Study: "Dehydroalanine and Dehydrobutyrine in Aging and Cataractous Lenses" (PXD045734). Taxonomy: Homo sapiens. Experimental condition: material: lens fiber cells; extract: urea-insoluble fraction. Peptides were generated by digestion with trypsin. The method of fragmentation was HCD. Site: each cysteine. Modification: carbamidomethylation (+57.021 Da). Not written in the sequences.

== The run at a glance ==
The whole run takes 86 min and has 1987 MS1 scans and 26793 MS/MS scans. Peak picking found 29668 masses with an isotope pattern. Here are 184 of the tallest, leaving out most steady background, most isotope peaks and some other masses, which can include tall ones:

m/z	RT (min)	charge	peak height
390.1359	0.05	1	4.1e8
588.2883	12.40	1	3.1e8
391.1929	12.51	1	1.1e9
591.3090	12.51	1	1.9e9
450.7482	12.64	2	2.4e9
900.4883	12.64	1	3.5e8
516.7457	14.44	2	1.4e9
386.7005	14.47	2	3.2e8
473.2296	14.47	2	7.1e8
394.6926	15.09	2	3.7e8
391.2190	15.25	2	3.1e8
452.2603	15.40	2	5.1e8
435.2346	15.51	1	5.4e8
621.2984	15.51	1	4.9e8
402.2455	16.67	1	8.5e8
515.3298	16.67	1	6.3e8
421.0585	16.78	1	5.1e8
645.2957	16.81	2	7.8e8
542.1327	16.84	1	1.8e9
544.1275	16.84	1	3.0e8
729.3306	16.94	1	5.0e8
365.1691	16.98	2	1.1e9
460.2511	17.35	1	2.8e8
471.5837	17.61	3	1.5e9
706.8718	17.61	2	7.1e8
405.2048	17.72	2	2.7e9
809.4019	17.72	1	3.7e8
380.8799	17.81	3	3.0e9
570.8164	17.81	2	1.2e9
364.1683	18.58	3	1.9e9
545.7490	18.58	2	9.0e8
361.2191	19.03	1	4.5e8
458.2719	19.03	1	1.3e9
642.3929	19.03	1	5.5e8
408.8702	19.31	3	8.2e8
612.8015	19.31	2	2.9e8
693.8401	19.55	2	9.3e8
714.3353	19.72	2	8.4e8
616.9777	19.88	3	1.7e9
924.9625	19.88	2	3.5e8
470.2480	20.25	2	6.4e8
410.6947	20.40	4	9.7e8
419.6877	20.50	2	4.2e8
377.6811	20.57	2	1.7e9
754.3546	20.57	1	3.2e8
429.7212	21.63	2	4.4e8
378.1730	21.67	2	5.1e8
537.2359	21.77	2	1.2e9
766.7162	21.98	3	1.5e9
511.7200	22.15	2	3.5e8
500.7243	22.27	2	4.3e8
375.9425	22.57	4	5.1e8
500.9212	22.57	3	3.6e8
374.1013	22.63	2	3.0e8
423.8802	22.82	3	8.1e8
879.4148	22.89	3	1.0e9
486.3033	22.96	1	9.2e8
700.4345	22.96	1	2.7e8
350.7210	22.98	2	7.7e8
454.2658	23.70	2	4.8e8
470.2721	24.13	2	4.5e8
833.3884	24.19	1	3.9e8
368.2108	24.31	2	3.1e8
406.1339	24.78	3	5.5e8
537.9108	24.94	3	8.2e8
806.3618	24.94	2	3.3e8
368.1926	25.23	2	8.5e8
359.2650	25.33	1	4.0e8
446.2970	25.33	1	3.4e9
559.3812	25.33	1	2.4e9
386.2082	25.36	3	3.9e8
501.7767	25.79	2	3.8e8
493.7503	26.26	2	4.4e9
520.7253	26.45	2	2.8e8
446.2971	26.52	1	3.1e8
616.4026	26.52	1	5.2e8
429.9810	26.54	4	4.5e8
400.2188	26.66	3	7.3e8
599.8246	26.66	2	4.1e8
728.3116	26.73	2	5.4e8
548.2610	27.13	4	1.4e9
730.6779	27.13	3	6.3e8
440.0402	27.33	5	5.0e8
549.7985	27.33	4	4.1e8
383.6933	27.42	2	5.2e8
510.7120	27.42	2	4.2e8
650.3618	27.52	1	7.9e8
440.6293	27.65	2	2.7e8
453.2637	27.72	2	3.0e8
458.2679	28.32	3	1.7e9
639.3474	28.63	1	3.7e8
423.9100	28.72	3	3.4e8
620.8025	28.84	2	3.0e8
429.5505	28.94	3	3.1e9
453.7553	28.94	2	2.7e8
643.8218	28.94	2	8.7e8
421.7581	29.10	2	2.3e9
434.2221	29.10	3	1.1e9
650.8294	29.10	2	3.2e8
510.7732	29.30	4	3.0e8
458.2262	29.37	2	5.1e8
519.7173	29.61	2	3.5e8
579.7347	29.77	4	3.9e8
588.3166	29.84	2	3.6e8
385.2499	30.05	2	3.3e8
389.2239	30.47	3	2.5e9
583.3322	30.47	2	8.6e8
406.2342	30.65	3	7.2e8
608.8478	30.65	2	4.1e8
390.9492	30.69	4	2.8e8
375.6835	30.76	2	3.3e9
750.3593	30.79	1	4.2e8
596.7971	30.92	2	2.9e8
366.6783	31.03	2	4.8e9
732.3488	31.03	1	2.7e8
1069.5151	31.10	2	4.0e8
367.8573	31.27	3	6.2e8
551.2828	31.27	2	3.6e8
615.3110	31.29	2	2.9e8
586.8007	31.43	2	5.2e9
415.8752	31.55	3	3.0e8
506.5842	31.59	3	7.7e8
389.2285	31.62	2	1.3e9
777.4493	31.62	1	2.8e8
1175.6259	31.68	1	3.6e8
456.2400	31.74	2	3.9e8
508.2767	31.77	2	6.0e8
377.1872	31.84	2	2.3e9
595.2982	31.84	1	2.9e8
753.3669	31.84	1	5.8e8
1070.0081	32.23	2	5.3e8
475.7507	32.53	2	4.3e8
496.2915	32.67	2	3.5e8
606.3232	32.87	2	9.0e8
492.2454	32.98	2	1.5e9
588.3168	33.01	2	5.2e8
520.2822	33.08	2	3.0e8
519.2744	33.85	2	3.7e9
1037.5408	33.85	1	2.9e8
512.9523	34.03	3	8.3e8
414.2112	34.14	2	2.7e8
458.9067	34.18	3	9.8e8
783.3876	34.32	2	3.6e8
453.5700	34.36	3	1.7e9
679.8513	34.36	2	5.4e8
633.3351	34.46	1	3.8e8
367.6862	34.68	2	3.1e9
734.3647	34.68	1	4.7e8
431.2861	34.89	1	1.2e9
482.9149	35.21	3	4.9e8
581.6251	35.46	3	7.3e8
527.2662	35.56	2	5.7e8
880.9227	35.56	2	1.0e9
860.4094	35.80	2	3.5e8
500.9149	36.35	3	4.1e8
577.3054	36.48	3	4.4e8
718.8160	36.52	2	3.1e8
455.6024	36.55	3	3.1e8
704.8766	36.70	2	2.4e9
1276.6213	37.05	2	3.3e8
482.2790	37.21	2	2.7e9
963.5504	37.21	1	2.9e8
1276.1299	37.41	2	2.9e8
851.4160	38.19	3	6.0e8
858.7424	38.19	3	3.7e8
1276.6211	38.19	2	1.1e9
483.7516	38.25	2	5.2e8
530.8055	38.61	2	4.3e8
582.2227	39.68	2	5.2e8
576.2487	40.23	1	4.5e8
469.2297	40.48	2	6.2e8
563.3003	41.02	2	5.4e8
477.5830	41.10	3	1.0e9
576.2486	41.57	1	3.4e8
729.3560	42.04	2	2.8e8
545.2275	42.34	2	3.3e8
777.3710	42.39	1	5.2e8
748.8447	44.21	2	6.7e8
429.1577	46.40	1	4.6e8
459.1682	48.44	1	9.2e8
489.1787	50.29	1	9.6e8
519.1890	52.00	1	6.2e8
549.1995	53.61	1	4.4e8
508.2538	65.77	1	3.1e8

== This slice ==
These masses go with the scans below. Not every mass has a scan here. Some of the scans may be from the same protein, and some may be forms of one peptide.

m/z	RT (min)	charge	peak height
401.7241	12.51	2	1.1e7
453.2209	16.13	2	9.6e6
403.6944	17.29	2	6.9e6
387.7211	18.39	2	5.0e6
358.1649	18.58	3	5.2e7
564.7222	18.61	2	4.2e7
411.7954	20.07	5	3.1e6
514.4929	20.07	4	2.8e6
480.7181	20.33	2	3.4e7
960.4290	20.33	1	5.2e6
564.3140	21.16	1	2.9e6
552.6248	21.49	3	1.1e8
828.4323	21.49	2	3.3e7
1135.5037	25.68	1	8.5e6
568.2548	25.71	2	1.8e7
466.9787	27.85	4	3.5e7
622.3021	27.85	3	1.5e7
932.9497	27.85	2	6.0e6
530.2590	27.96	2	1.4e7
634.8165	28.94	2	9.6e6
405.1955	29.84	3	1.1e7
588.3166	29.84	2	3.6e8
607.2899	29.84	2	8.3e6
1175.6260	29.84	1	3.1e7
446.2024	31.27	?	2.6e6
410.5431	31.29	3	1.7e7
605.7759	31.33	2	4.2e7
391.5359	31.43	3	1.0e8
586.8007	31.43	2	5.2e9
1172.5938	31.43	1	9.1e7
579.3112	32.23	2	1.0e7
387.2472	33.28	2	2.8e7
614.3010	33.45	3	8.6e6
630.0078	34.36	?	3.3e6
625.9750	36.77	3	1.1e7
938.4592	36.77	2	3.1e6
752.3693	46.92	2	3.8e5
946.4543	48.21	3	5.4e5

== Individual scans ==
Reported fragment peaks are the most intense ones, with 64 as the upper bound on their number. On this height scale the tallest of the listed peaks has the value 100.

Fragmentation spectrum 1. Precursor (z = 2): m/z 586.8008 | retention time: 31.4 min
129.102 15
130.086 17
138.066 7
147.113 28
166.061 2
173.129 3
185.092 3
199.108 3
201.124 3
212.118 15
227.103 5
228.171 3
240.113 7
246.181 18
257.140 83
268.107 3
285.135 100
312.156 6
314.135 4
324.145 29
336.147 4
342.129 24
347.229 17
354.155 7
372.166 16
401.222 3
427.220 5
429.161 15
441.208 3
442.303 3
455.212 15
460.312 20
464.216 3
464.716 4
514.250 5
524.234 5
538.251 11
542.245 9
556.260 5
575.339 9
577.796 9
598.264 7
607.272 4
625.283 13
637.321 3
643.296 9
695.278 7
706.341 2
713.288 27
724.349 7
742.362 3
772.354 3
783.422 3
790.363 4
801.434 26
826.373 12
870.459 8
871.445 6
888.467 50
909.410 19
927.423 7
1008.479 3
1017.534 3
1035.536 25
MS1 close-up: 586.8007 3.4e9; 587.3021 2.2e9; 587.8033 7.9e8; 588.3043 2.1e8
Annotated peaks: 147.113 -> y1 +K, 246.181 -> y2 +V, 347.229 -> y3 +T, 460.312 -> y4 +L, 575.339 -> y5 +D, 801.434 -> y7 +PE, 401.222 -> y7 2+, 888.467 -> y8 +S, 1035.536 -> y9 +F, 285.135 -> b2 +HF, 372.166 -> b3 +S, 598.264 -> b5 +PE, 713.288 -> b6 +D, 826.373 -> b7 +L, 927.423 -> b8 +T, 464.216 -> b8 2+, 129.102 -> y1-H2O, 130.086 -> y1-NH3, 228.171 -> y2-H2O, 442.303 -> y4-H2O, 783.422 -> y7-H2O, 870.459 -> y8-H2O, 871.445 -> y8-NH3, 1017.534 -> y9-H2O, 354.155 -> b3-H2O, 695.278 -> b6-H2O, 909.410 -> b8-H2O, 455.212 -> b8-H2O 2+, 1008.479 -> b9-H2O, 257.140 -> a2, 577.796 -> p-H2O 2+, 173.129 -> int TV-CO, 185.092 -> int SP, 199.108 -> int PE-CO, 201.124 -> int TV, 227.103 -> int PE, 314.135 -> int SPE, 342.129 -> int PED, 429.161 -> int SPED, 556.260 -> int PEDLT, 464.716 -> b8 2+ isotope
Best match: HFSPEDLTVK
Probability correct: 99%
Close rivals: none
Protein: Alpha-crystallin A chain (CRYAA, P02489)

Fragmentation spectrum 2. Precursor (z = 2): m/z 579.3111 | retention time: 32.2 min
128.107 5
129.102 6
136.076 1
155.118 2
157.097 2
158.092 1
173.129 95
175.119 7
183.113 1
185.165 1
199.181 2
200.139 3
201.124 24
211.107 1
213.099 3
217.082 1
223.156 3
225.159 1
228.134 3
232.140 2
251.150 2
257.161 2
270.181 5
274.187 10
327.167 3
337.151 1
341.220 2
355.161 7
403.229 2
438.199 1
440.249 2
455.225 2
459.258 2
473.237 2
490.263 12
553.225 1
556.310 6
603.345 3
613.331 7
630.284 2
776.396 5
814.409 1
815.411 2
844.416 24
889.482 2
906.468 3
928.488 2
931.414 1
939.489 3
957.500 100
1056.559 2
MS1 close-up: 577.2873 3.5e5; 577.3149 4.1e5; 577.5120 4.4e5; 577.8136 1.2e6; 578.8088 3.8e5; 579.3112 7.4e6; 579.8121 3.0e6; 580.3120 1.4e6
Annotated peaks: 175.119 -> y1 +R, 274.187 -> y2 +V, 403.229 -> y3 +E, 490.263 -> y4 +S, 603.345 -> y5 +I, 844.416 -> y8 +D(-h2o)SG, 957.500 -> y9 +L, 1056.559 -> y10 +V, 201.124 -> b2 +TV, 158.092 -> y1-NH3, 257.161 -> y2-NH3, 473.237 -> y4-NH3, 939.489 -> y9-H2O, 183.113 -> b2-H2O, 173.129 -> a2, 211.107 -> int LD(-h2o), 217.082 -> int SE, 355.161 -> int LD(-h2o)SG
Best match: TVLD(-h2o)SGISEVR
Probability correct: 65%
Close rivals: TVLDS(-h2o)GISEVR 20%
Protein: Alpha-crystallin A chain (CRYAA, P02489)

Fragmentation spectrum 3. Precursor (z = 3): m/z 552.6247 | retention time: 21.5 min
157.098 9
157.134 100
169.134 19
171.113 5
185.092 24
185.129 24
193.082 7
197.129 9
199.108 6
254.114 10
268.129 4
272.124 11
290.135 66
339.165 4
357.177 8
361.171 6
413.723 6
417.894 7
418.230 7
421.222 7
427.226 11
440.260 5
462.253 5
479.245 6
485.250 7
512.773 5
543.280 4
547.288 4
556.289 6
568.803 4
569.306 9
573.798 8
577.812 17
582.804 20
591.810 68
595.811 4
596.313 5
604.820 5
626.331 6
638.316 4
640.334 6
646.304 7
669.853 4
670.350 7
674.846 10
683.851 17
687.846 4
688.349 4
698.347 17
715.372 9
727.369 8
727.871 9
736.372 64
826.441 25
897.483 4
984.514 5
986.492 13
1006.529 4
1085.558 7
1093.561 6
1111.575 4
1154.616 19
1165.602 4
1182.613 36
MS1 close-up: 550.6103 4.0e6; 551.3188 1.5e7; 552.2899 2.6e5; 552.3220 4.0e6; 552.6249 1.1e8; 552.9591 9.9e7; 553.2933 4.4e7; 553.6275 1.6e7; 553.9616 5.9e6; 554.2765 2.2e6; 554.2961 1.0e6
Annotated peaks: 193.082 -> y2 +SS, 290.135 -> y3 +P, 361.171 -> y4 +A, 646.304 -> y7 +PTS, 638.316 -> y12 2+, 687.846 -> y13 2+ +V, 736.372 -> y14 2+ +P, 185.129 -> b2 +AI, 272.124 -> y3-H2O, 727.369 -> y14-H2O 2+, 157.134 -> a2, 357.177 -> int PTSA, 440.260 -> int PVSR, 569.306 -> int PVSRE, 698.347 -> int PVSREE, 688.349 -> y13 2+ isotope, 727.871 -> y14-H2O 2+ isotope
Best match: AIPVSREEKPTSAPSS
Probability correct: 90%
Close rivals: none
Protein: Alpha-crystallin A chain (CRYAA, P02489)

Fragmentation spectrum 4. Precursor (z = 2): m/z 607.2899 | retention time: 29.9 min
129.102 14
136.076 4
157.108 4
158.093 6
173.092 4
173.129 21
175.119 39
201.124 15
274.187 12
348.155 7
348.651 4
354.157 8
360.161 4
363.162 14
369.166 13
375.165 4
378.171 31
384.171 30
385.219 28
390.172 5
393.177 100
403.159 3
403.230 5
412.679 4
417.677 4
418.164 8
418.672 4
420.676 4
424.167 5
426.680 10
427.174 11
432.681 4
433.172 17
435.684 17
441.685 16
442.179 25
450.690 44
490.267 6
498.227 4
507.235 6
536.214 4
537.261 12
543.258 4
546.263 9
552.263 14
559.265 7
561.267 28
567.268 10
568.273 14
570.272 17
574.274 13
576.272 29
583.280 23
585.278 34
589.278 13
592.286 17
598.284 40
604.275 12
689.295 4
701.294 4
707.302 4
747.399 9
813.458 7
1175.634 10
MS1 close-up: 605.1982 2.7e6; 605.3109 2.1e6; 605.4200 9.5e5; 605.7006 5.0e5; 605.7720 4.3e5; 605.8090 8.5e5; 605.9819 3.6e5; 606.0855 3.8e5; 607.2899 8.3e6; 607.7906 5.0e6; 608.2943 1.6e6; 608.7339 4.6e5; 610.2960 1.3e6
Annotated peaks: 175.119 -> y1 +R, 274.187 -> y2 +V, 403.230 -> y3 +E, 490.267 -> y4 +S, 747.399 -> y7 +SGI, 450.690 -> y8 2+ +D(ca), 507.235 -> y9 2+ +L, 201.124 -> b2 +TV, 157.108 -> y1-H2O, 158.093 -> y1-NH3, 385.219 -> y3-H2O, 441.685 -> y8-H2O 2+, 442.179 -> y8-NH3 2+, 498.227 -> y9-H2O 2+, 173.129 -> a2, 598.284 -> p-H2O 2+
Best match: TVLDSGISEVR + a calcium ion in place of two protons (+37.947 Da) (site open)
Probability correct: 90%
Close rivals: none
Protein: Alpha-crystallin A chain (CRYAA, P02489)

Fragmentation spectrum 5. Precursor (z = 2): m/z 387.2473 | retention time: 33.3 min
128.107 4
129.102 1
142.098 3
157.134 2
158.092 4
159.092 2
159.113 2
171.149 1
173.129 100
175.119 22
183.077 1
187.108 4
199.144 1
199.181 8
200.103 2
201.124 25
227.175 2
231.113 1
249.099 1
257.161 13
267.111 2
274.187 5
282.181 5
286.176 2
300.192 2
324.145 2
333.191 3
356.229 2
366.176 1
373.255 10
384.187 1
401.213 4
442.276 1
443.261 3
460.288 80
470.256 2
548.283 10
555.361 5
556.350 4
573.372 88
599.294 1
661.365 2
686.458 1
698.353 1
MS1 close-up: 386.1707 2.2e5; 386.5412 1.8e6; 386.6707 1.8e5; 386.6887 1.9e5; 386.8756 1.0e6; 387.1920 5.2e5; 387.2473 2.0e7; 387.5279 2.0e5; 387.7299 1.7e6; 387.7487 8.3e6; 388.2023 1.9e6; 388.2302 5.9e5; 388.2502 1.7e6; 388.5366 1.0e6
Annotated peaks: 175.119 -> y1 +R, 274.187 -> y2 +V, 373.255 -> y3 +V, 460.288 -> y4 +S, 573.372 -> y5 +I, 686.458 -> y6 +L, 201.124 -> b2 +SL, 158.092 -> y1-NH3, 257.161 -> y2-NH3, 356.229 -> y3-NH3, 442.276 -> y4-H2O, 443.261 -> y4-NH3, 555.361 -> y5-H2O, 556.350 -> y5-NH3, 173.129 -> a2, 159.113 -> int SV-CO, 171.149 -> int VV-CO, 187.108 -> int SV, 199.144 -> int VV, 199.181 -> int LI-CO, 227.175 -> int LI, 282.181 -> int ISV-H2O, 286.176 -> int SVV, 300.192 -> int ISV
Best match: SLISVVR
Probability correct: 99%
Close rivals: none
Protein: Interferon gamma receptor 1 (IFNGR1, P15260)

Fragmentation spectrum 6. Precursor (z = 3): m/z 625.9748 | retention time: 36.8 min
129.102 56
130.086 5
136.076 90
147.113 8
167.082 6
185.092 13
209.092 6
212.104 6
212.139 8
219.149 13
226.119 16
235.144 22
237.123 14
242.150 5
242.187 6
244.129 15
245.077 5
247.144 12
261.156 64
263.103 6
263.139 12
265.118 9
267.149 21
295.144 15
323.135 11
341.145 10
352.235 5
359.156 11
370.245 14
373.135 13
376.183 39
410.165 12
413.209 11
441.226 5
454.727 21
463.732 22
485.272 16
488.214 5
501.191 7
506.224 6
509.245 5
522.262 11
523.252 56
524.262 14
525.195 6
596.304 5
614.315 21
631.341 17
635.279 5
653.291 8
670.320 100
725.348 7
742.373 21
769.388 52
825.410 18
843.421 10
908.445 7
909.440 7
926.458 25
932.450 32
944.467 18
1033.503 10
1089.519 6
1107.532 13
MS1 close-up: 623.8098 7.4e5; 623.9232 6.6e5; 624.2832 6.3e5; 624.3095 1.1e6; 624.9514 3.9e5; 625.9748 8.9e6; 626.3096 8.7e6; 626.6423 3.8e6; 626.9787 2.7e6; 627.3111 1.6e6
Annotated peaks: 147.113 -> y1 +K, 261.156 -> y2 +N, 376.183 -> y3 +D, 523.252 -> y4 +F, 670.320 -> y5 +F, 769.388 -> y6 +V, 932.450 -> y7 +Y, 1033.503 -> y8 +T, 242.187 -> b2 +KI, 370.245 -> b3 +Q, 485.272 -> b4 +D, 614.315 -> b5 +E, 742.373 -> b6 +Q, 843.421 -> b7 +T, 944.467 -> b8 +T, 1107.532 -> b9 +Y, 129.102 -> y1-H2O, 130.086 -> y1-NH3, 244.129 -> y2-NH3, 359.156 -> y3-NH3, 506.224 -> y4-NH3, 653.291 -> y5-NH3, 352.235 -> b3-H2O, 596.304 -> b5-H2O, 725.348 -> b6-NH3, 825.410 -> b7-H2O, 413.209 -> b7-H2O 2+, 926.458 -> b8-H2O, 463.732 -> b8-H2O 2+, 1089.519 -> b9-H2O, 219.149 -> int VF-CO, 235.144 -> int YV-CO, 237.123 -> int TY-CO, 242.150 -> int IQ, 245.077 -> int DE, 247.144 -> int VF, 263.103 -> int FD, 263.139 -> int YV, 265.118 -> int TY, 267.149 -> int FF-CO, 295.144 -> int FF, 373.135 -> int QDE, 501.191 -> int QDEQ, 136.076 -> Imm-Y
Best match: KIQDEQTTYVFFDNK
Probability correct: 99%
Close rivals: none
Protein: Junctional adhesion molecule C (JAM3, Q9BX67)

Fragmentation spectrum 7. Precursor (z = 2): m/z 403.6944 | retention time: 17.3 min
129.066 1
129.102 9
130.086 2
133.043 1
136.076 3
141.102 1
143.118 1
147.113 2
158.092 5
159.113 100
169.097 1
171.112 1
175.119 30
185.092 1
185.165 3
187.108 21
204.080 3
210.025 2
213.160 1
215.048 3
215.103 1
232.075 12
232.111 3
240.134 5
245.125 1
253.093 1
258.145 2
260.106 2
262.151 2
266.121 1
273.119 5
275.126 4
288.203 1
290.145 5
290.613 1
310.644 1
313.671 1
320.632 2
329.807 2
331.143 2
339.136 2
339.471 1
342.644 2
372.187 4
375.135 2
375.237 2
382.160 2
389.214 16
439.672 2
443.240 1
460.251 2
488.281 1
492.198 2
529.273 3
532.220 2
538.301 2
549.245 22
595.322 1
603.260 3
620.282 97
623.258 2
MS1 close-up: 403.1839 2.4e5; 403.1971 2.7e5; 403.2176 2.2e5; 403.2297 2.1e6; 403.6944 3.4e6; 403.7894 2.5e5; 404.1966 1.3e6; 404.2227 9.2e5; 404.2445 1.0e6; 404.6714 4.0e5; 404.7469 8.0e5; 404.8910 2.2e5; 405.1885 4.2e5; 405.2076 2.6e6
Annotated peaks: 175.119 -> y1 +R, 290.145 -> y2 +D, 389.214 -> y3 +V, 549.245 -> y4 +C, 275.126 -> y4 2+, 620.282 -> y5 +A, 310.644 -> y5 2+, 187.108 -> b2 +SV, 258.145 -> b3 +A, 158.092 -> y1-NH3, 273.119 -> y2-NH3, 372.187 -> y3-NH3, 532.220 -> y4-NH3, 266.121 -> y4-H2O 2+, 603.260 -> y5-NH3, 169.097 -> b2-H2O, 240.134 -> b3-H2O, 159.113 -> a2, 143.118 -> int VA-CO, 171.112 -> int VA, 204.080 -> int AC-CO, 215.103 -> int VD, 232.075 -> int AC, 232.111 -> int CV-CO, 260.106 -> int CV, 331.143 -> int VAC, 375.135 -> int CVD, 133.043 -> Imm-C(cam)
Best match: SVACVDR
Probability correct: 99%
Close rivals: none
Protein: Cartilage acidic protein 1 (CRTAC1, Q9NQ79)

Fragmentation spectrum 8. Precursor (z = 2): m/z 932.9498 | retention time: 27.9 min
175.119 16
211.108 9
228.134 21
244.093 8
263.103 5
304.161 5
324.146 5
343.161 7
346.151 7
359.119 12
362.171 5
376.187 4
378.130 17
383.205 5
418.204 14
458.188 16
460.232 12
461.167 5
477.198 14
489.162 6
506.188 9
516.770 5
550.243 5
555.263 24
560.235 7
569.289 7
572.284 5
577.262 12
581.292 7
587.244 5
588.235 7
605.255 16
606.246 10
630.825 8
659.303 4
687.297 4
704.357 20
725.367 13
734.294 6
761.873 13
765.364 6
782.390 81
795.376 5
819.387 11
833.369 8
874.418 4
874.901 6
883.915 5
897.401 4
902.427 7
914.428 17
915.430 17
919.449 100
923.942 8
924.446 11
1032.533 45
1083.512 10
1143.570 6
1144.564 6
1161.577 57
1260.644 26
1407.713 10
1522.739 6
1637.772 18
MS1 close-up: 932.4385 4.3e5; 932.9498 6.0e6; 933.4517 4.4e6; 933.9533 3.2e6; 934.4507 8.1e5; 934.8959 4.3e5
Annotated peaks: 175.119 -> y1 +R, 304.161 -> y2 +E, 418.204 -> y3 +N, 555.263 -> y4 +H, 725.367 -> y5 +K(ac), 782.390 -> y6 +G, 919.449 -> y7 +H, 460.232 -> y7 2+, 1032.533 -> y8 +I, 516.770 -> y8 2+, 1161.577 -> y9 +E, 581.292 -> y9 2+, 1260.644 -> y10 +V, 630.825 -> y10 2+, 1407.713 -> y11 +F, 704.357 -> y11 2+, 1522.739 -> y12 +D, 761.873 -> y12 2+, 1637.772 -> y13 +D, 819.387 -> y13 2+, 228.134 -> b2 +VQ, 343.161 -> b3 +D, 458.188 -> b4 +D, 605.255 -> b5 +F, 833.369 -> b7 +VE, 1083.512 -> b9 +IH, 765.364 -> y6-NH3, 902.427 -> y7-NH3, 1143.570 -> y9-H2O, 572.284 -> y9-H2O 2+, 874.418 -> y14-H2O 2+, 874.901 -> y14-NH3 2+, 211.108 -> b2-NH3, 587.244 -> b5-H2O, 588.235 -> b5-NH3, 687.297 -> b6-NH3, 577.262 -> a5, 923.942 -> p-H2O 2+, 244.093 -> int QD, 263.103 -> int DF, 359.119 -> int QDD, 362.171 -> int DFV, 376.187 -> int FVE, 378.130 -> int DDF, 477.198 -> int DDFV, 506.188 -> int QDDF, 924.446 -> p-H2O 2+ isotope, 1144.564 -> y9-H2O isotope
Best match: VQDDFVEIHGK(ac)HNER
Probability correct: 90%
Close rivals: none
Protein: Alpha-crystallin A chain (CRYAA, P02489)

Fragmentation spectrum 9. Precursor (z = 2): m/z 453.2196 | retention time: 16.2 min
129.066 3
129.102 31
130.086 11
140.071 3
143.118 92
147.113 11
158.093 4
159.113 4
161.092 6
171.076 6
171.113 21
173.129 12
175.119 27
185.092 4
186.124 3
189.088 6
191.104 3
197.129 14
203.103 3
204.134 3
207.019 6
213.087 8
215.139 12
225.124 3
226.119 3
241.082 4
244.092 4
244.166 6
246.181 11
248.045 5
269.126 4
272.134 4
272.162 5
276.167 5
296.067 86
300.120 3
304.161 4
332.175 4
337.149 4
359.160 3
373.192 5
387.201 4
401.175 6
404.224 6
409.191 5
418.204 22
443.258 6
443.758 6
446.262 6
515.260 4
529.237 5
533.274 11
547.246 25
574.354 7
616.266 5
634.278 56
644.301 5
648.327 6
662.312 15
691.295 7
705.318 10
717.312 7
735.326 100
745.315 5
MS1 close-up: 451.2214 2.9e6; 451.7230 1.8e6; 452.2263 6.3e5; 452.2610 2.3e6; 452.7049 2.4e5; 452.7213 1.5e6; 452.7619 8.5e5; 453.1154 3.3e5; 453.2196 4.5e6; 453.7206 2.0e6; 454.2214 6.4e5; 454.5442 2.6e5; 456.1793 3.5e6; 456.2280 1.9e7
Annotated peaks: 175.119 -> y1 +R, 304.161 -> y2 +E, 418.204 -> y3 +N, 547.246 -> y4 +E, 634.278 -> y5 +S, 735.326 -> y6 +T, 171.113 -> b2 +GI, 272.162 -> b3 +T, 158.093 -> y1-NH3, 401.175 -> y3-NH3, 529.237 -> y4-H2O, 616.266 -> y5-H2O, 717.312 -> y6-H2O, 359.160 -> y6-H2O 2+, 143.118 -> a2, 244.166 -> a3, 161.092 -> int TS-CO, 171.076 -> int TS-H2O, 189.088 -> int TS, 197.129 -> int IT-H2O, 215.139 -> int IT, 244.092 -> int EN
Best match: GITSENER
Probability correct: 99%
Close rivals: none
Protein: Wolframin (WFS1, O76024)

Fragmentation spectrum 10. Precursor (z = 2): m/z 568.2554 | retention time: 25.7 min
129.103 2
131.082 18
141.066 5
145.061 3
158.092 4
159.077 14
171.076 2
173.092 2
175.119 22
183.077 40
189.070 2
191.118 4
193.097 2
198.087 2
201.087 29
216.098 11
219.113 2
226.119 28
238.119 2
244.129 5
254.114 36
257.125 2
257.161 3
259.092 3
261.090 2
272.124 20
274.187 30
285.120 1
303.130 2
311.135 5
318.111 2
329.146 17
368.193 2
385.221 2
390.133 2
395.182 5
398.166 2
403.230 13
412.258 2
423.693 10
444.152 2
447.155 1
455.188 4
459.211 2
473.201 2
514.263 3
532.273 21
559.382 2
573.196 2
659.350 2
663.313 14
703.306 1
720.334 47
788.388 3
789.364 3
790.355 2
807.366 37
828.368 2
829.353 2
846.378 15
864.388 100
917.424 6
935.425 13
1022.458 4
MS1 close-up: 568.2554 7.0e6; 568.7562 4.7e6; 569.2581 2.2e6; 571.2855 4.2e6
Annotated peaks: 175.119 -> y1 +R, 274.187 -> y2 +V, 403.230 -> y3 +E, 532.273 -> y4 +E, 663.313 -> y5 +M, 720.334 -> y6 +G, 807.366 -> y7 +S, 864.388 -> y8 +G, 935.425 -> y9 +A, 1022.458 -> y10 +S, 201.087 -> b2 +(ac)-AS, 272.124 -> b3 +A, 329.146 -> b4 +G, 473.201 -> b6 +SG, 158.092 -> y1-NH3, 257.161 -> y2-NH3, 385.221 -> y3-H2O, 514.263 -> y4-H2O, 703.306 -> y6-NH3, 395.182 -> y7-H2O 2+, 846.378 -> y8-H2O, 423.693 -> y8-H2O 2+, 459.211 -> y9-H2O 2+, 183.077 -> b2-H2O, 254.114 -> b3-H2O, 311.135 -> b4-H2O, 398.166 -> b5-H2O, 455.188 -> b6-H2O, 173.092 -> a2, 244.129 -> a3, 131.082 -> int SA-CO, 141.066 -> int SA-H2O, 145.061 -> int GS, 159.077 -> int SA, 189.070 -> int GM, 198.087 -> int SAG-H2O, 216.098 -> int SAG, 259.092 -> int EE, 261.090 -> int ME, 303.130 -> int SAGS, 318.111 -> int GME, 390.133 -> int MEE, 447.155 -> int GMEE
Best match: (ac)-ASAGSGMEEVR
Probability correct: 99%
Close rivals: none
Protein: Transmembrane protein 47 (TMEM47, Q9BQJ4)

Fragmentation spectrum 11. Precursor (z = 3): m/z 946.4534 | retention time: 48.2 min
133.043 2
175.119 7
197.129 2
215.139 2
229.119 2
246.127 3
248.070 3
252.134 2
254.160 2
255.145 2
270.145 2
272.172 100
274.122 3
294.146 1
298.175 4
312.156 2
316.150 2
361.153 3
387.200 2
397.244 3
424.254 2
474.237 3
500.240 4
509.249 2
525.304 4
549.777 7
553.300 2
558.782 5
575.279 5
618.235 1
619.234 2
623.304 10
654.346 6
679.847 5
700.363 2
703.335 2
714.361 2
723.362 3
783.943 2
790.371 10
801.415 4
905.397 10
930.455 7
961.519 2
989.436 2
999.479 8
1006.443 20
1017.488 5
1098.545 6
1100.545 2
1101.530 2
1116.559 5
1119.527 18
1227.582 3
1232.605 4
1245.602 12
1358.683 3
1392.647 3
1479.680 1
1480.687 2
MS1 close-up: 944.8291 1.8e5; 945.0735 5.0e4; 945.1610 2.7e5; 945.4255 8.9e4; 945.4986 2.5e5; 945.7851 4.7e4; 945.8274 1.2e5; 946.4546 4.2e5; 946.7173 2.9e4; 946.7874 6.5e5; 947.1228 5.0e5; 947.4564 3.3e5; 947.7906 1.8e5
Annotated peaks: 175.119 -> y1 +R, 272.172 -> y2 +P, 387.200 -> y3 +D, 474.237 -> y4 +S, 575.279 -> y5 +T, 703.335 -> y6 +Q, 790.371 -> y7 +S, 905.397 -> y8 +D, 1006.443 -> y9 +T, 1119.527 -> y10 +I, 1232.605 -> y11 +I, 1392.647 -> y12 +C, 1479.680 -> y13 +S, 298.175 -> b3 +TPV, 397.244 -> b4 +V, 525.304 -> b5 +Q, 654.346 -> b6 +E, 801.415 -> b7 +F, 930.455 -> b8 +E, 1017.488 -> b9 +S, 1116.559 -> b10 +V, 1245.602 -> b11 +E, 1358.683 -> b12 +L, 254.160 -> y2-H2O, 255.145 -> y2-NH3, 999.479 -> b9-H2O, 1098.545 -> b10-H2O, 1227.582 -> b11-H2O, 197.129 -> int PV, 215.139 -> int IT, 229.119 -> int VE, 246.127 -> int CI-CO, 248.070 -> int SC, 274.122 -> int CI, 316.150 -> int ESV, 361.153 -> int LSC, 424.254 -> int PVVQ, 553.300 -> int PVVQE, 700.363 -> int PVVQEF, 133.043 -> Imm-C(cam), 1480.687 -> y13 isotope
Best match: TPVVQEFESVELSCIITDSQTSDPR
Probability correct: 95%
Close rivals: none
Protein: Junctional adhesion molecule C (JAM3, Q9BX67)

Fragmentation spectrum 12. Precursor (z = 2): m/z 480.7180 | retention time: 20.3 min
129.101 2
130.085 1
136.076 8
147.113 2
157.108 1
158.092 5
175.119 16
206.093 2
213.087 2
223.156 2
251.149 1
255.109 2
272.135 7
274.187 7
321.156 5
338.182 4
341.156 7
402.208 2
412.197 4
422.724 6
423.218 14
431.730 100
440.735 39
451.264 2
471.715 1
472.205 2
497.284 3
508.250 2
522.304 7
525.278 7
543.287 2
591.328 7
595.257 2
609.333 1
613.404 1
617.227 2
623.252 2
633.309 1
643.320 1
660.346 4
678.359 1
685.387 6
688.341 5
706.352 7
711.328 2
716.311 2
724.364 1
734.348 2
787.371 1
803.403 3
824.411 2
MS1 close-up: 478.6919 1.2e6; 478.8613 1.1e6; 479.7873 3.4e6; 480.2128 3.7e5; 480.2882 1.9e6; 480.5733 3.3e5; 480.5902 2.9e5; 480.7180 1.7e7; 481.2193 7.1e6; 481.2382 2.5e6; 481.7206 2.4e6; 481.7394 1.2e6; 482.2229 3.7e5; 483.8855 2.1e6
Annotated peaks: 175.119 -> y1 +R, 338.182 -> y2 +Y, 451.264 -> y3 +L, 522.304 -> y4 +A, 272.135 -> b2 +RD, 623.252 -> b5 +S(ph)AL, 157.108 -> y1-H2O, 158.092 -> y1-NH3, 321.156 -> y2-NH3, 591.328 -> y5-H3PO4, 706.352 -> y6-H3PO4, 255.109 -> b2-NH3, 341.156 -> b3-H3PO4, 412.197 -> b4-H3PO4, 525.278 -> b5-H3PO4, 688.341 -> b6-H3PO4, 595.257 -> a5, 431.730 -> p-H3PO4 2+, 471.715 -> p-H2O 2+, 472.205 -> p-NH3 2+, 136.076 -> Imm-Y
Best match: RDS(ph)ALYR
Probability correct: 99%
Close rivals: none
Protein: Junctional adhesion molecule C (JAM3, Q9BX67)

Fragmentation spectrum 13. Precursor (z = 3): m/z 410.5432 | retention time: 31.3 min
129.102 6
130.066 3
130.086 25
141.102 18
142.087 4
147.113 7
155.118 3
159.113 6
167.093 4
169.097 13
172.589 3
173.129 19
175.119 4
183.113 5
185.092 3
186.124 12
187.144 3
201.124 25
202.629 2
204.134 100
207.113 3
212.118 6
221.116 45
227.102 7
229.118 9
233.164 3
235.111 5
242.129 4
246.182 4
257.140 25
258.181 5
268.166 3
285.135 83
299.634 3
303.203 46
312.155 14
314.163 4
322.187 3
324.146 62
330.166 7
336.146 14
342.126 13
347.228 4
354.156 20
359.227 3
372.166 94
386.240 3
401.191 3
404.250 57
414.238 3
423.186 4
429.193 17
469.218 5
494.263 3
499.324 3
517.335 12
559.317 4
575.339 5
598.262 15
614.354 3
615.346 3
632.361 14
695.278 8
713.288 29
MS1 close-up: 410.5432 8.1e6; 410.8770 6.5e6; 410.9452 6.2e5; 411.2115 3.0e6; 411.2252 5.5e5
Annotated peaks: no assignments
Best match: no confident match

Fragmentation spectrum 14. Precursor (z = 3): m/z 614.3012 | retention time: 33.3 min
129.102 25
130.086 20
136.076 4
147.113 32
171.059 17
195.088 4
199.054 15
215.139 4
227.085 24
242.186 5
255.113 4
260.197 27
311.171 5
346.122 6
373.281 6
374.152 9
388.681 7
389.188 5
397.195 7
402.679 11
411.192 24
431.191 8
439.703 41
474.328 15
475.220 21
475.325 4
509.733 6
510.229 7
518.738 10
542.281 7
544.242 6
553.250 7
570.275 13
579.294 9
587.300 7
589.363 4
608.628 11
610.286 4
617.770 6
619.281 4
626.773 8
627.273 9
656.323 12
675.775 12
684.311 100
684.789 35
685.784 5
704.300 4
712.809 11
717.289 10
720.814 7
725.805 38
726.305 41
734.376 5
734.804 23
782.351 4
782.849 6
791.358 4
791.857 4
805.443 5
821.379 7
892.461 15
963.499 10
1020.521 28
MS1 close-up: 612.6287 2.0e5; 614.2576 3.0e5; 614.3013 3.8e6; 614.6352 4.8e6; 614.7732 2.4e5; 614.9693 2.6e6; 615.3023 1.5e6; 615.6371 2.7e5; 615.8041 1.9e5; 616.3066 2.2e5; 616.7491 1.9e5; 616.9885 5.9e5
Annotated peaks: no assignments
Best match: no confident match

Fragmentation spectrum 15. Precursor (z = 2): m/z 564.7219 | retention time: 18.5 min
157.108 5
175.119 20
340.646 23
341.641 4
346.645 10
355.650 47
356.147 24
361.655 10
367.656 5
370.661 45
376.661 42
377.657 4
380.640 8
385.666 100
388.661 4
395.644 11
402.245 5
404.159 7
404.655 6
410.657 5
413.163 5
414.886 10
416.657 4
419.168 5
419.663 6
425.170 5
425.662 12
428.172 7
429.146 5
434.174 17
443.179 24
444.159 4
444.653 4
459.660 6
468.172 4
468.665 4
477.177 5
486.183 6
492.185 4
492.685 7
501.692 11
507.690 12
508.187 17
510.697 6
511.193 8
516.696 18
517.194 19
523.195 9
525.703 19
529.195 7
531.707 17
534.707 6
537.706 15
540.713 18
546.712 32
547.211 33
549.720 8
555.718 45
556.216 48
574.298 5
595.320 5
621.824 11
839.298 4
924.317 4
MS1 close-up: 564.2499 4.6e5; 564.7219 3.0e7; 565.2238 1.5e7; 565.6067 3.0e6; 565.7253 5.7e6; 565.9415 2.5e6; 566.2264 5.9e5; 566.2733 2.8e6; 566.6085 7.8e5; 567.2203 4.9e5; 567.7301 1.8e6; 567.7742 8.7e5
Annotated peaks: no assignments
Best match: unidentified

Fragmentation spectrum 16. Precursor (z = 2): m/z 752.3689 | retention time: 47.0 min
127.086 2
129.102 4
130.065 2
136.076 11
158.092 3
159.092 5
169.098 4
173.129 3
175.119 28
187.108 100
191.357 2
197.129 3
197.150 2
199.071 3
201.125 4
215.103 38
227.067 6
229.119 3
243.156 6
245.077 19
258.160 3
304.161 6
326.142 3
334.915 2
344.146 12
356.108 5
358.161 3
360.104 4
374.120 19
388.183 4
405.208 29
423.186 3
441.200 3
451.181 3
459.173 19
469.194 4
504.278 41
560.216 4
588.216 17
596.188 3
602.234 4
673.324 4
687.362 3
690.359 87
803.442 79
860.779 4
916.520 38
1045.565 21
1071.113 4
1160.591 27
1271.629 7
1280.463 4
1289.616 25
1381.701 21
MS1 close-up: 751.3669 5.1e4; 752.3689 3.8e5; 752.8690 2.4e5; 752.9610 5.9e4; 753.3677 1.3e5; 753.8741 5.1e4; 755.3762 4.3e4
Annotated peaks: 175.119 -> y1 +R, 304.161 -> y2 +E, 405.208 -> y3 +T, 504.278 -> y4 +V, 690.359 -> y5 +W, 803.442 -> y6 +L, 916.520 -> y7 +I, 1045.565 -> y8 +E, 1160.591 -> y9 +D, 215.103 -> b2 +DV, 344.146 -> b3 +E, 459.173 -> b4 +D, 588.216 -> b5 +E, 158.092 -> y1-NH3, 388.183 -> y3-NH3, 673.324 -> y5-NH3, 1271.629 -> y10-H2O, 187.108 -> a2, 173.129 -> int VT-CO, 201.125 -> int VT, 227.067 -> int ED-H2O, 229.119 -> int VE, 245.077 -> int ED, 356.108 -> int EDE-H2O, 358.161 -> int DEI, 374.120 -> int EDE, 159.092 -> Imm-W
Best match: DVEDEILWVTER
Probability correct: 99%
Close rivals: none
Protein: Spectrin beta chain, non-erythrocytic 2 (SPTBN2, O15020)

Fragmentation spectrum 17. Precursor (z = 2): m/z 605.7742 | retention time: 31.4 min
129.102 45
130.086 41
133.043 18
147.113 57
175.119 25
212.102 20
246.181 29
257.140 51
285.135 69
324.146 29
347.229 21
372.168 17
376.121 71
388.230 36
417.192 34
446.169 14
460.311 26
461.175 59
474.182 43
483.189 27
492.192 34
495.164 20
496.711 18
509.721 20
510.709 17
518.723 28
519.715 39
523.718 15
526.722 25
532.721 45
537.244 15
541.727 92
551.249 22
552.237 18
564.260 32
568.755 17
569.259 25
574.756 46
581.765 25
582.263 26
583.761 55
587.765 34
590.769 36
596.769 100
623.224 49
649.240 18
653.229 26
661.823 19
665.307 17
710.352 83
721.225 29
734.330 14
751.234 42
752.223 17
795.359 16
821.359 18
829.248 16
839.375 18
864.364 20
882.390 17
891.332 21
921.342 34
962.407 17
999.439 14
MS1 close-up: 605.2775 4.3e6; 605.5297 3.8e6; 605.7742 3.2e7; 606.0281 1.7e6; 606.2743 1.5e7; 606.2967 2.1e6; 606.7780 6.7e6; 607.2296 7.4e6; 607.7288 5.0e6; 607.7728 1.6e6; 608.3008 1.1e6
Relative to scan 1, this peptide measures about 37.95 Da heavier. The peaks in common include that scan's b2, b3, y1, y2, y3 and y4. Moved by the same mass, divided by the ion's charge: that scan's b6 to 751.234, b8 2+ to 483.189, y7 to 839.375.
Annotated peaks: 147.113 -> y1 +K, 246.181 -> y2 +V, 347.229 -> y3 +T, 460.311 -> y4 +L, 839.375 -> y7 +PED(ca), 537.244 -> y9 2+ +FS, 285.135 -> b2 +HF, 372.168 -> b3 +S, 751.234 -> b6 +PED(ca), 376.121 -> b6 2+, 483.189 -> b8 2+ +LT, 532.721 -> b9 2+ +V, 129.102 -> y1-H2O, 130.086 -> y1-NH3, 474.182 -> b8-H2O 2+, 523.718 -> b9-H2O 2+, 257.140 -> a2, 596.769 -> p-H2O 2+
Best match: HFSPEDLTVK with a calcium ion in place of two protons (+37.947 Da); the site is not settled
Probability correct: 90%
Close rivals: none
Protein: Alpha-crystallin A chain (CRYAA, P02489)

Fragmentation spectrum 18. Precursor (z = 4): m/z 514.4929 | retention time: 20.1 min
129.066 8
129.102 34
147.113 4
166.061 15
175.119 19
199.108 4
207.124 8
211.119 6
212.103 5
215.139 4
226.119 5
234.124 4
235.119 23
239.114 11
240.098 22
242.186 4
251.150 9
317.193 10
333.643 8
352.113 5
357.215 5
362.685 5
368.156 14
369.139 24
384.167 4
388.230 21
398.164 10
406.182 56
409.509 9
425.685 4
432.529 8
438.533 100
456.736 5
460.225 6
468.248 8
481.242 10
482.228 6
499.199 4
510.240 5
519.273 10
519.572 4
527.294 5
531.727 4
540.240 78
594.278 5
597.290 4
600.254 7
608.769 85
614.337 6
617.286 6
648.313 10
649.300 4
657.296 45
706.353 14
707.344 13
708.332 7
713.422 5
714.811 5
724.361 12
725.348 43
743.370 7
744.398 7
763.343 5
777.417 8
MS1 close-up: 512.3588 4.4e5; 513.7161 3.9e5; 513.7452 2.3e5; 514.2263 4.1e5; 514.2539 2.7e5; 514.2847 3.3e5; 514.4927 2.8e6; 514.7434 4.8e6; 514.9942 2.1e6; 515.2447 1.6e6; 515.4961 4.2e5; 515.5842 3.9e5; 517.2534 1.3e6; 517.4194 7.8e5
Annotated peaks: 175.119 -> y1 +R, 317.193 -> y3 +AA, 388.230 -> y4 +A, 519.273 -> y5 +M, 648.313 -> y6 +E, 763.343 -> y7 +D, 460.225 -> y8 2+ +R, 540.240 -> y9 2+ +C, 608.769 -> y10 2+ +H, 406.182 -> y10 3+, 657.296 -> y11 2+ +P, 438.533 -> y11 3+, 714.811 -> y12 2+ +D, 519.572 -> y13 3+ +K, 531.727 -> y9-NH3 2+, 600.254 -> y10-NH3 2+, 239.114 -> b2-H2O, 240.098 -> b2-NH3, 368.156 -> b3-H2O, 369.139 -> b3-NH3, 481.242 -> b4-H2O, 482.228 -> b4-NH3, 724.361 -> b6-H2O, 725.348 -> b6-NH3, 362.685 -> b6-H2O 2+, 510.240 -> p-NH3 4+, 207.124 -> int PH-CO, 235.119 -> int PH, 242.186 -> int LK, 357.215 -> int LKD
Best match: QQELKDPHCRDEMAAAR
Probability correct: 99%
Close rivals: none
Protein: Catenin alpha-2 (CTNNA2, P26232)

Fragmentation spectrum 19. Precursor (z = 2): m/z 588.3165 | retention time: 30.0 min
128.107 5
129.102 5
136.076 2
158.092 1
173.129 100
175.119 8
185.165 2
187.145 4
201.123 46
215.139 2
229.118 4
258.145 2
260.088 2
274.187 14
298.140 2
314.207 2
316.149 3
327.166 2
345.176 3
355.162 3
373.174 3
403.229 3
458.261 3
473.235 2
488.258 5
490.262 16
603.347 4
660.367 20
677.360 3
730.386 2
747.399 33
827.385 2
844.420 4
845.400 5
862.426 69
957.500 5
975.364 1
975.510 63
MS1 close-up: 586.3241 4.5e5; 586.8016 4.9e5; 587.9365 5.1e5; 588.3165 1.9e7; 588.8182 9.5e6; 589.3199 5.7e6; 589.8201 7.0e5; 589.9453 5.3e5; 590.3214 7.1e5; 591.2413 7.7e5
Against scan 4, this peptide measures about 37.95 Da lighter. Recurring here: scan 4's b2, y1, y2, y3, y4 and y7. Moved by the same mass, divided by the ion's charge: that scan's y9 2+ to 488.258.
Annotated peaks: 175.119 -> y1 +R, 274.187 -> y2 +V, 403.229 -> y3 +E, 490.262 -> y4 +S, 603.347 -> y5 +I, 660.367 -> y6 +G, 747.399 -> y7 +S, 862.426 -> y8 +D, 975.510 -> y9 +L, 488.258 -> y9 2+, 201.123 -> b2 +TV, 314.207 -> b3 +L, 158.092 -> y1-NH3, 473.235 -> y4-NH3, 844.420 -> y8-H2O, 845.400 -> y8-NH3, 957.500 -> y9-H2O, 173.129 -> a2, 229.118 -> int LD, 258.145 -> int SGI, 260.088 -> int DSG, 298.140 -> int LDS-H2O, 316.149 -> int LDS, 345.176 -> int SGIS, 373.174 -> int LDSG
Best match: TVLDSGISEVR
Probability correct: 99%
Close rivals: none
Protein: Alpha-crystallin A chain (CRYAA, P02489)

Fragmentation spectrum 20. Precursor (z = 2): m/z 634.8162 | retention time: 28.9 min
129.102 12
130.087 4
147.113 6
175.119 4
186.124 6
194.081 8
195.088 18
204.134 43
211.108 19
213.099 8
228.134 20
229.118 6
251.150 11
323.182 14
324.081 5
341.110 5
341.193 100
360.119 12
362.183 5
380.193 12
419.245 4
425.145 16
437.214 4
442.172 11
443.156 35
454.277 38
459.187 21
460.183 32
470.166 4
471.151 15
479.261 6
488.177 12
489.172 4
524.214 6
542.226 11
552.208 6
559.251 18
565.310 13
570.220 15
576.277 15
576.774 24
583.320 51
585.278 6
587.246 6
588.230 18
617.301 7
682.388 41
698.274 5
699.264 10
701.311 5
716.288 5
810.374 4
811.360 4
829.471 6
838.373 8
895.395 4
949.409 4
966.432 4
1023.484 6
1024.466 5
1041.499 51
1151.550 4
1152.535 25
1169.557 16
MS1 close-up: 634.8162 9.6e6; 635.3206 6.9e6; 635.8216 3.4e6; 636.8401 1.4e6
Annotated peaks: 147.113 -> y1 +K, 204.134 -> y2 +G, 341.193 -> y3 +H, 454.277 -> y4 +I, 583.320 -> y5 +E, 682.388 -> y6 +V, 1041.499 -> y9 +D(-h2o)DF, 1169.557 -> y10 +Q, 585.278 -> y10 2+, 228.134 -> b2 +VQ, 587.246 -> b5 +D(-h2o)DF, 129.102 -> y1-H2O, 130.087 -> y1-NH3, 186.124 -> y2-H2O, 323.182 -> y3-H2O, 565.310 -> y5-H2O, 1023.484 -> y9-H2O, 1024.466 -> y9-NH3, 1151.550 -> y10-H2O, 1152.535 -> y10-NH3, 576.277 -> y10-H2O 2+, 576.774 -> y10-NH3 2+, 211.108 -> b2-NH3, 570.220 -> b5-NH3, 559.251 -> a5, 195.088 -> int HG, 229.118 -> int VE, 251.150 -> int IH, 341.110 -> int QD(-h2o)D, 360.119 -> int D(-h2o)DF, 362.183 -> int EIH-H2O, 380.193 -> int EIH, 437.214 -> int EIHG, 459.187 -> int D(-h2o)DFV, 479.261 -> int VEIH, 488.177 -> int QD(-h2o)DF
Best match: VQD(-h2o)DFVEIHGK
Probability correct: 45%
Close rivals: VQDD(-h2o)FVEIHGK 45%
Protein: Alpha-crystallin A chain (CRYAA, P02489)

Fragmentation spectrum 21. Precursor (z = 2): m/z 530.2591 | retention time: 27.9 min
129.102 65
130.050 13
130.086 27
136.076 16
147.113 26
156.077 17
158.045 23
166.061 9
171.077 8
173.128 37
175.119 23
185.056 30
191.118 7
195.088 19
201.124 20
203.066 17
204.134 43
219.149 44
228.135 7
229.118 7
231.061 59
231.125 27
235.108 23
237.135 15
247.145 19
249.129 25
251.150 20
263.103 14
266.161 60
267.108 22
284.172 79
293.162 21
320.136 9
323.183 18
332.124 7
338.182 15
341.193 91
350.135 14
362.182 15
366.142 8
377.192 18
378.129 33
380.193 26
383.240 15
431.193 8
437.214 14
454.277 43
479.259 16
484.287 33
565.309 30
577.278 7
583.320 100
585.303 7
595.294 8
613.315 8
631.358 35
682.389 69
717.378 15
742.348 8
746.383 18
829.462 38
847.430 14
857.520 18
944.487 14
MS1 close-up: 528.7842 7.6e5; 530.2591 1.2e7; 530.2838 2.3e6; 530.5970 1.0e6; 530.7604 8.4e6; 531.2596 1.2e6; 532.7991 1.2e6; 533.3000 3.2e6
Annotated peaks: 147.113 -> y1 +K, 204.134 -> y2 +G, 341.193 -> y3 +H, 454.277 -> y4 +I, 583.320 -> y5 +E, 682.389 -> y6 +V, 829.462 -> y7 +F, 944.487 -> y8 +D, 231.061 -> b2 +DD, 378.129 -> b3 +F, 129.102 -> y1-H2O, 130.086 -> y1-NH3, 323.183 -> y3-H2O, 565.309 -> y5-H2O, 203.066 -> a2, 350.135 -> a3, 362.182 -> int EIH-H2O, 380.193 -> int EIH, 437.214 -> int EIHG, 479.259 -> int VEIH
Best match: DDFVEIHGK
Probability correct: 99%
Close rivals: none
Protein: Alpha-crystallin A chain (CRYAA, P02489)

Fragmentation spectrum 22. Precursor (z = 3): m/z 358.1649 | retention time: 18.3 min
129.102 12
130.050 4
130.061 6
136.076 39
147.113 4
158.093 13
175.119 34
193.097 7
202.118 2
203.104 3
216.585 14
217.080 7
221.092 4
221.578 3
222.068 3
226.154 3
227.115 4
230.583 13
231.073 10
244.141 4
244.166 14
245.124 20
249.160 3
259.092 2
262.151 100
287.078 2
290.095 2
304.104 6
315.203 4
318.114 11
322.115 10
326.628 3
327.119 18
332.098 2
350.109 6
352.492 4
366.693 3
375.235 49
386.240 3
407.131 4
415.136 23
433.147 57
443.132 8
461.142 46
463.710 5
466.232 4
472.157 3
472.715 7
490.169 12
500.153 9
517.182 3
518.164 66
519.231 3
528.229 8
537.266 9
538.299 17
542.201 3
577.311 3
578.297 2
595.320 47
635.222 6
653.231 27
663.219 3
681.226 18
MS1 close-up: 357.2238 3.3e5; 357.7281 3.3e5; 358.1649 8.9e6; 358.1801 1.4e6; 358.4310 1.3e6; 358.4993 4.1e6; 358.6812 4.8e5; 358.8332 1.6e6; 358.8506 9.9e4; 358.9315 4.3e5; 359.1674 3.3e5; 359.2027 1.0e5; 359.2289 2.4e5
Annotated peaks: 175.119 -> y1 +R, 262.151 -> y2 +S, 375.235 -> y3 +I, 538.299 -> y4 +Y, 595.320 -> y5 +G, 366.693 -> y6 2+ +H, 472.715 -> y8 2+ +DD(-h2o), 158.093 -> y1-NH3, 244.141 -> y2-H2O, 245.124 -> y2-NH3, 577.311 -> y5-H2O, 578.297 -> y5-NH3, 463.710 -> y8-H2O 2+, 461.142 -> b4-NH3, 230.583 -> b4-H2O 2+, 231.073 -> b4-NH3 2+, 517.182 -> b5-H2O, 518.164 -> b5-NH3, 259.092 -> b5-H2O 2+, 681.226 -> b6-NH3, 352.492 -> p-NH3 3+, 193.097 -> int GY-CO, 221.092 -> int GY, 350.109 -> int DD(-h2o)H, 407.131 -> int DD(-h2o)HG, 136.076 -> Imm-Y
Best match: QDD(-h2o)HGYISR
Probability correct: 45%
Close rivals: QD(-h2o)DHGYISR 45%
Protein: Alpha-crystallin A chain (CRYAA, P02489)

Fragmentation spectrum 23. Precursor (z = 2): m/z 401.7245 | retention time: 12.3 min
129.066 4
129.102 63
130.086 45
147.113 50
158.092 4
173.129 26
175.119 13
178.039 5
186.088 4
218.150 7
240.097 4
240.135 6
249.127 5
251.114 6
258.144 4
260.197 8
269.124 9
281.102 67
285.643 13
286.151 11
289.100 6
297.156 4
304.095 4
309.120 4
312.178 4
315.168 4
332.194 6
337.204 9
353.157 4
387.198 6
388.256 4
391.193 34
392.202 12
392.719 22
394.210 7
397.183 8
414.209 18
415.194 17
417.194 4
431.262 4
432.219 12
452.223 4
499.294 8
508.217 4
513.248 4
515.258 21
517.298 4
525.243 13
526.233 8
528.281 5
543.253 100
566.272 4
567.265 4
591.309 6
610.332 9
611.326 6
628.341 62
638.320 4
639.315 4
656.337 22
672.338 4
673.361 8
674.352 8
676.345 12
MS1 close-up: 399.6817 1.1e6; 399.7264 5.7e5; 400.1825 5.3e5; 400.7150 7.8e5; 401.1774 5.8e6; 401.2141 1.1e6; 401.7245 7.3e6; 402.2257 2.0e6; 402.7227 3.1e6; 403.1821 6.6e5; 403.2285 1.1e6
Annotated peaks: 175.119 -> y1 +R, 432.219 -> y4 +AGE, 674.352 -> y6 +EL, 258.144 -> b2 +KE, 499.294 -> b5 +LAG, 628.341 -> b6 +E, 158.092 -> y1-NH3, 286.151 -> y2-H2O, 414.209 -> y4-H2O, 415.194 -> y4-NH3, 528.281 -> y5-NH3, 656.337 -> y6-H2O, 240.135 -> b2-H2O, 392.719 -> p-H2O 2+
Best match: KELAGER
Probability correct: 80%
Close rivals: anything else 20%
Protein: Spectrin beta chain, non-erythrocytic 2 (SPTBN2, O15020), if the peptide is right

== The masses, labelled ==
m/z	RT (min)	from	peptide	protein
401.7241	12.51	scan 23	KELAGER (uncertain)	SPTBN2, if the peptide is right
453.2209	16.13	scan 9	GITSENER	WFS1
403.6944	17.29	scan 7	SVACVDR	CRTAC1
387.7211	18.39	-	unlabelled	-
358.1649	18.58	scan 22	QDD(-h2o)HGYISR (site uncertain)	CRYAA
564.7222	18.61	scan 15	unlabelled	-
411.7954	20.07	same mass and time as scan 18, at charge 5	QQELKDPHCRDEMAAAR	CTNNA2
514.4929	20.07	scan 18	QQELKDPHCRDEMAAAR	CTNNA2
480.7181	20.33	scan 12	RDS(ph)ALYR	JAM3
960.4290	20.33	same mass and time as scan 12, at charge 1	RDS(ph)ALYR	JAM3
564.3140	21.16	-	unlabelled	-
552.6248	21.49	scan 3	AIPVSREEKPTSAPSS	CRYAA
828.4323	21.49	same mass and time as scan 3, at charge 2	AIPVSREEKPTSAPSS	CRYAA
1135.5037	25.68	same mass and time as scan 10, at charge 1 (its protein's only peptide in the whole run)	(ac)-ASAGSGMEEVR	TMEM47 (rests on one peptide)
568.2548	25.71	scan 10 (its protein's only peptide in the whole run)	(ac)-ASAGSGMEEVR	TMEM47 (rests on one peptide)
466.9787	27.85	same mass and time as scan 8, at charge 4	VQDDFVEIHGK(ac)HNER	CRYAA
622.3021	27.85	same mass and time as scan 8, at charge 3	VQDDFVEIHGK(ac)HNER	CRYAA
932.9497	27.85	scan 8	VQDDFVEIHGK(ac)HNER	CRYAA
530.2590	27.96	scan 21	DDFVEIHGK	CRYAA
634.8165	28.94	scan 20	VQD(-h2o)DFVEIHGK (site uncertain)	CRYAA
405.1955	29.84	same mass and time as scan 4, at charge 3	TVLDSGISEVR, carrying a calcium ion in place of two protons (+37.947 Da) at an undetermined site	CRYAA
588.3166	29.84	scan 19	TVLDSGISEVR	CRYAA
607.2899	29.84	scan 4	TVLDSGISEVR and a calcium ion in place of two protons (+37.947 Da), position not fixed by the fragments	CRYAA
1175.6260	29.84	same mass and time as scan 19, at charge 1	TVLDSGISEVR	CRYAA
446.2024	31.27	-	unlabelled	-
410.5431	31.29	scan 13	unlabelled	-
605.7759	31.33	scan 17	HFSPEDLTVK, carrying a calcium ion in place of two protons (+37.947 Da) at an undetermined site	CRYAA
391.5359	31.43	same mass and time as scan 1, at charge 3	HFSPEDLTVK	CRYAA
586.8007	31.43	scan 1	HFSPEDLTVK	CRYAA
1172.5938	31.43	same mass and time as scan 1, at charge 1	HFSPEDLTVK	CRYAA
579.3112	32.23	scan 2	TVLD(-h2o)SGISEVR (site uncertain)	CRYAA
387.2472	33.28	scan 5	SLISVVR	IFNGR1
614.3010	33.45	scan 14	unlabelled	-
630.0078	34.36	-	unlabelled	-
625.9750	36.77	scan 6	KIQDEQTTYVFFDNK	JAM3
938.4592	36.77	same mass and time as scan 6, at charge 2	KIQDEQTTYVFFDNK	JAM3
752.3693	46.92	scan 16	DVEDEILWVTER	SPTBN2
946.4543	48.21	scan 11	TPVVQEFESVELSCIITDSQTSDPR	JAM3

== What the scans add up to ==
- Scans 1, 2, 3, 4, 8, 17, 19, 20, 21 and 22: 7 peptides of Alpha-crystallin A chain (CRYAA, P02489). These scans cover residues 55-65, 79-112 and 158-173 of its 173 residues.
- Scans 6, 11 and 12: 3 peptides of Junctional adhesion molecule C (JAM3, Q9BX67). These scans cover residues 40-64, 69-83 and 108-114 of its 310 residues.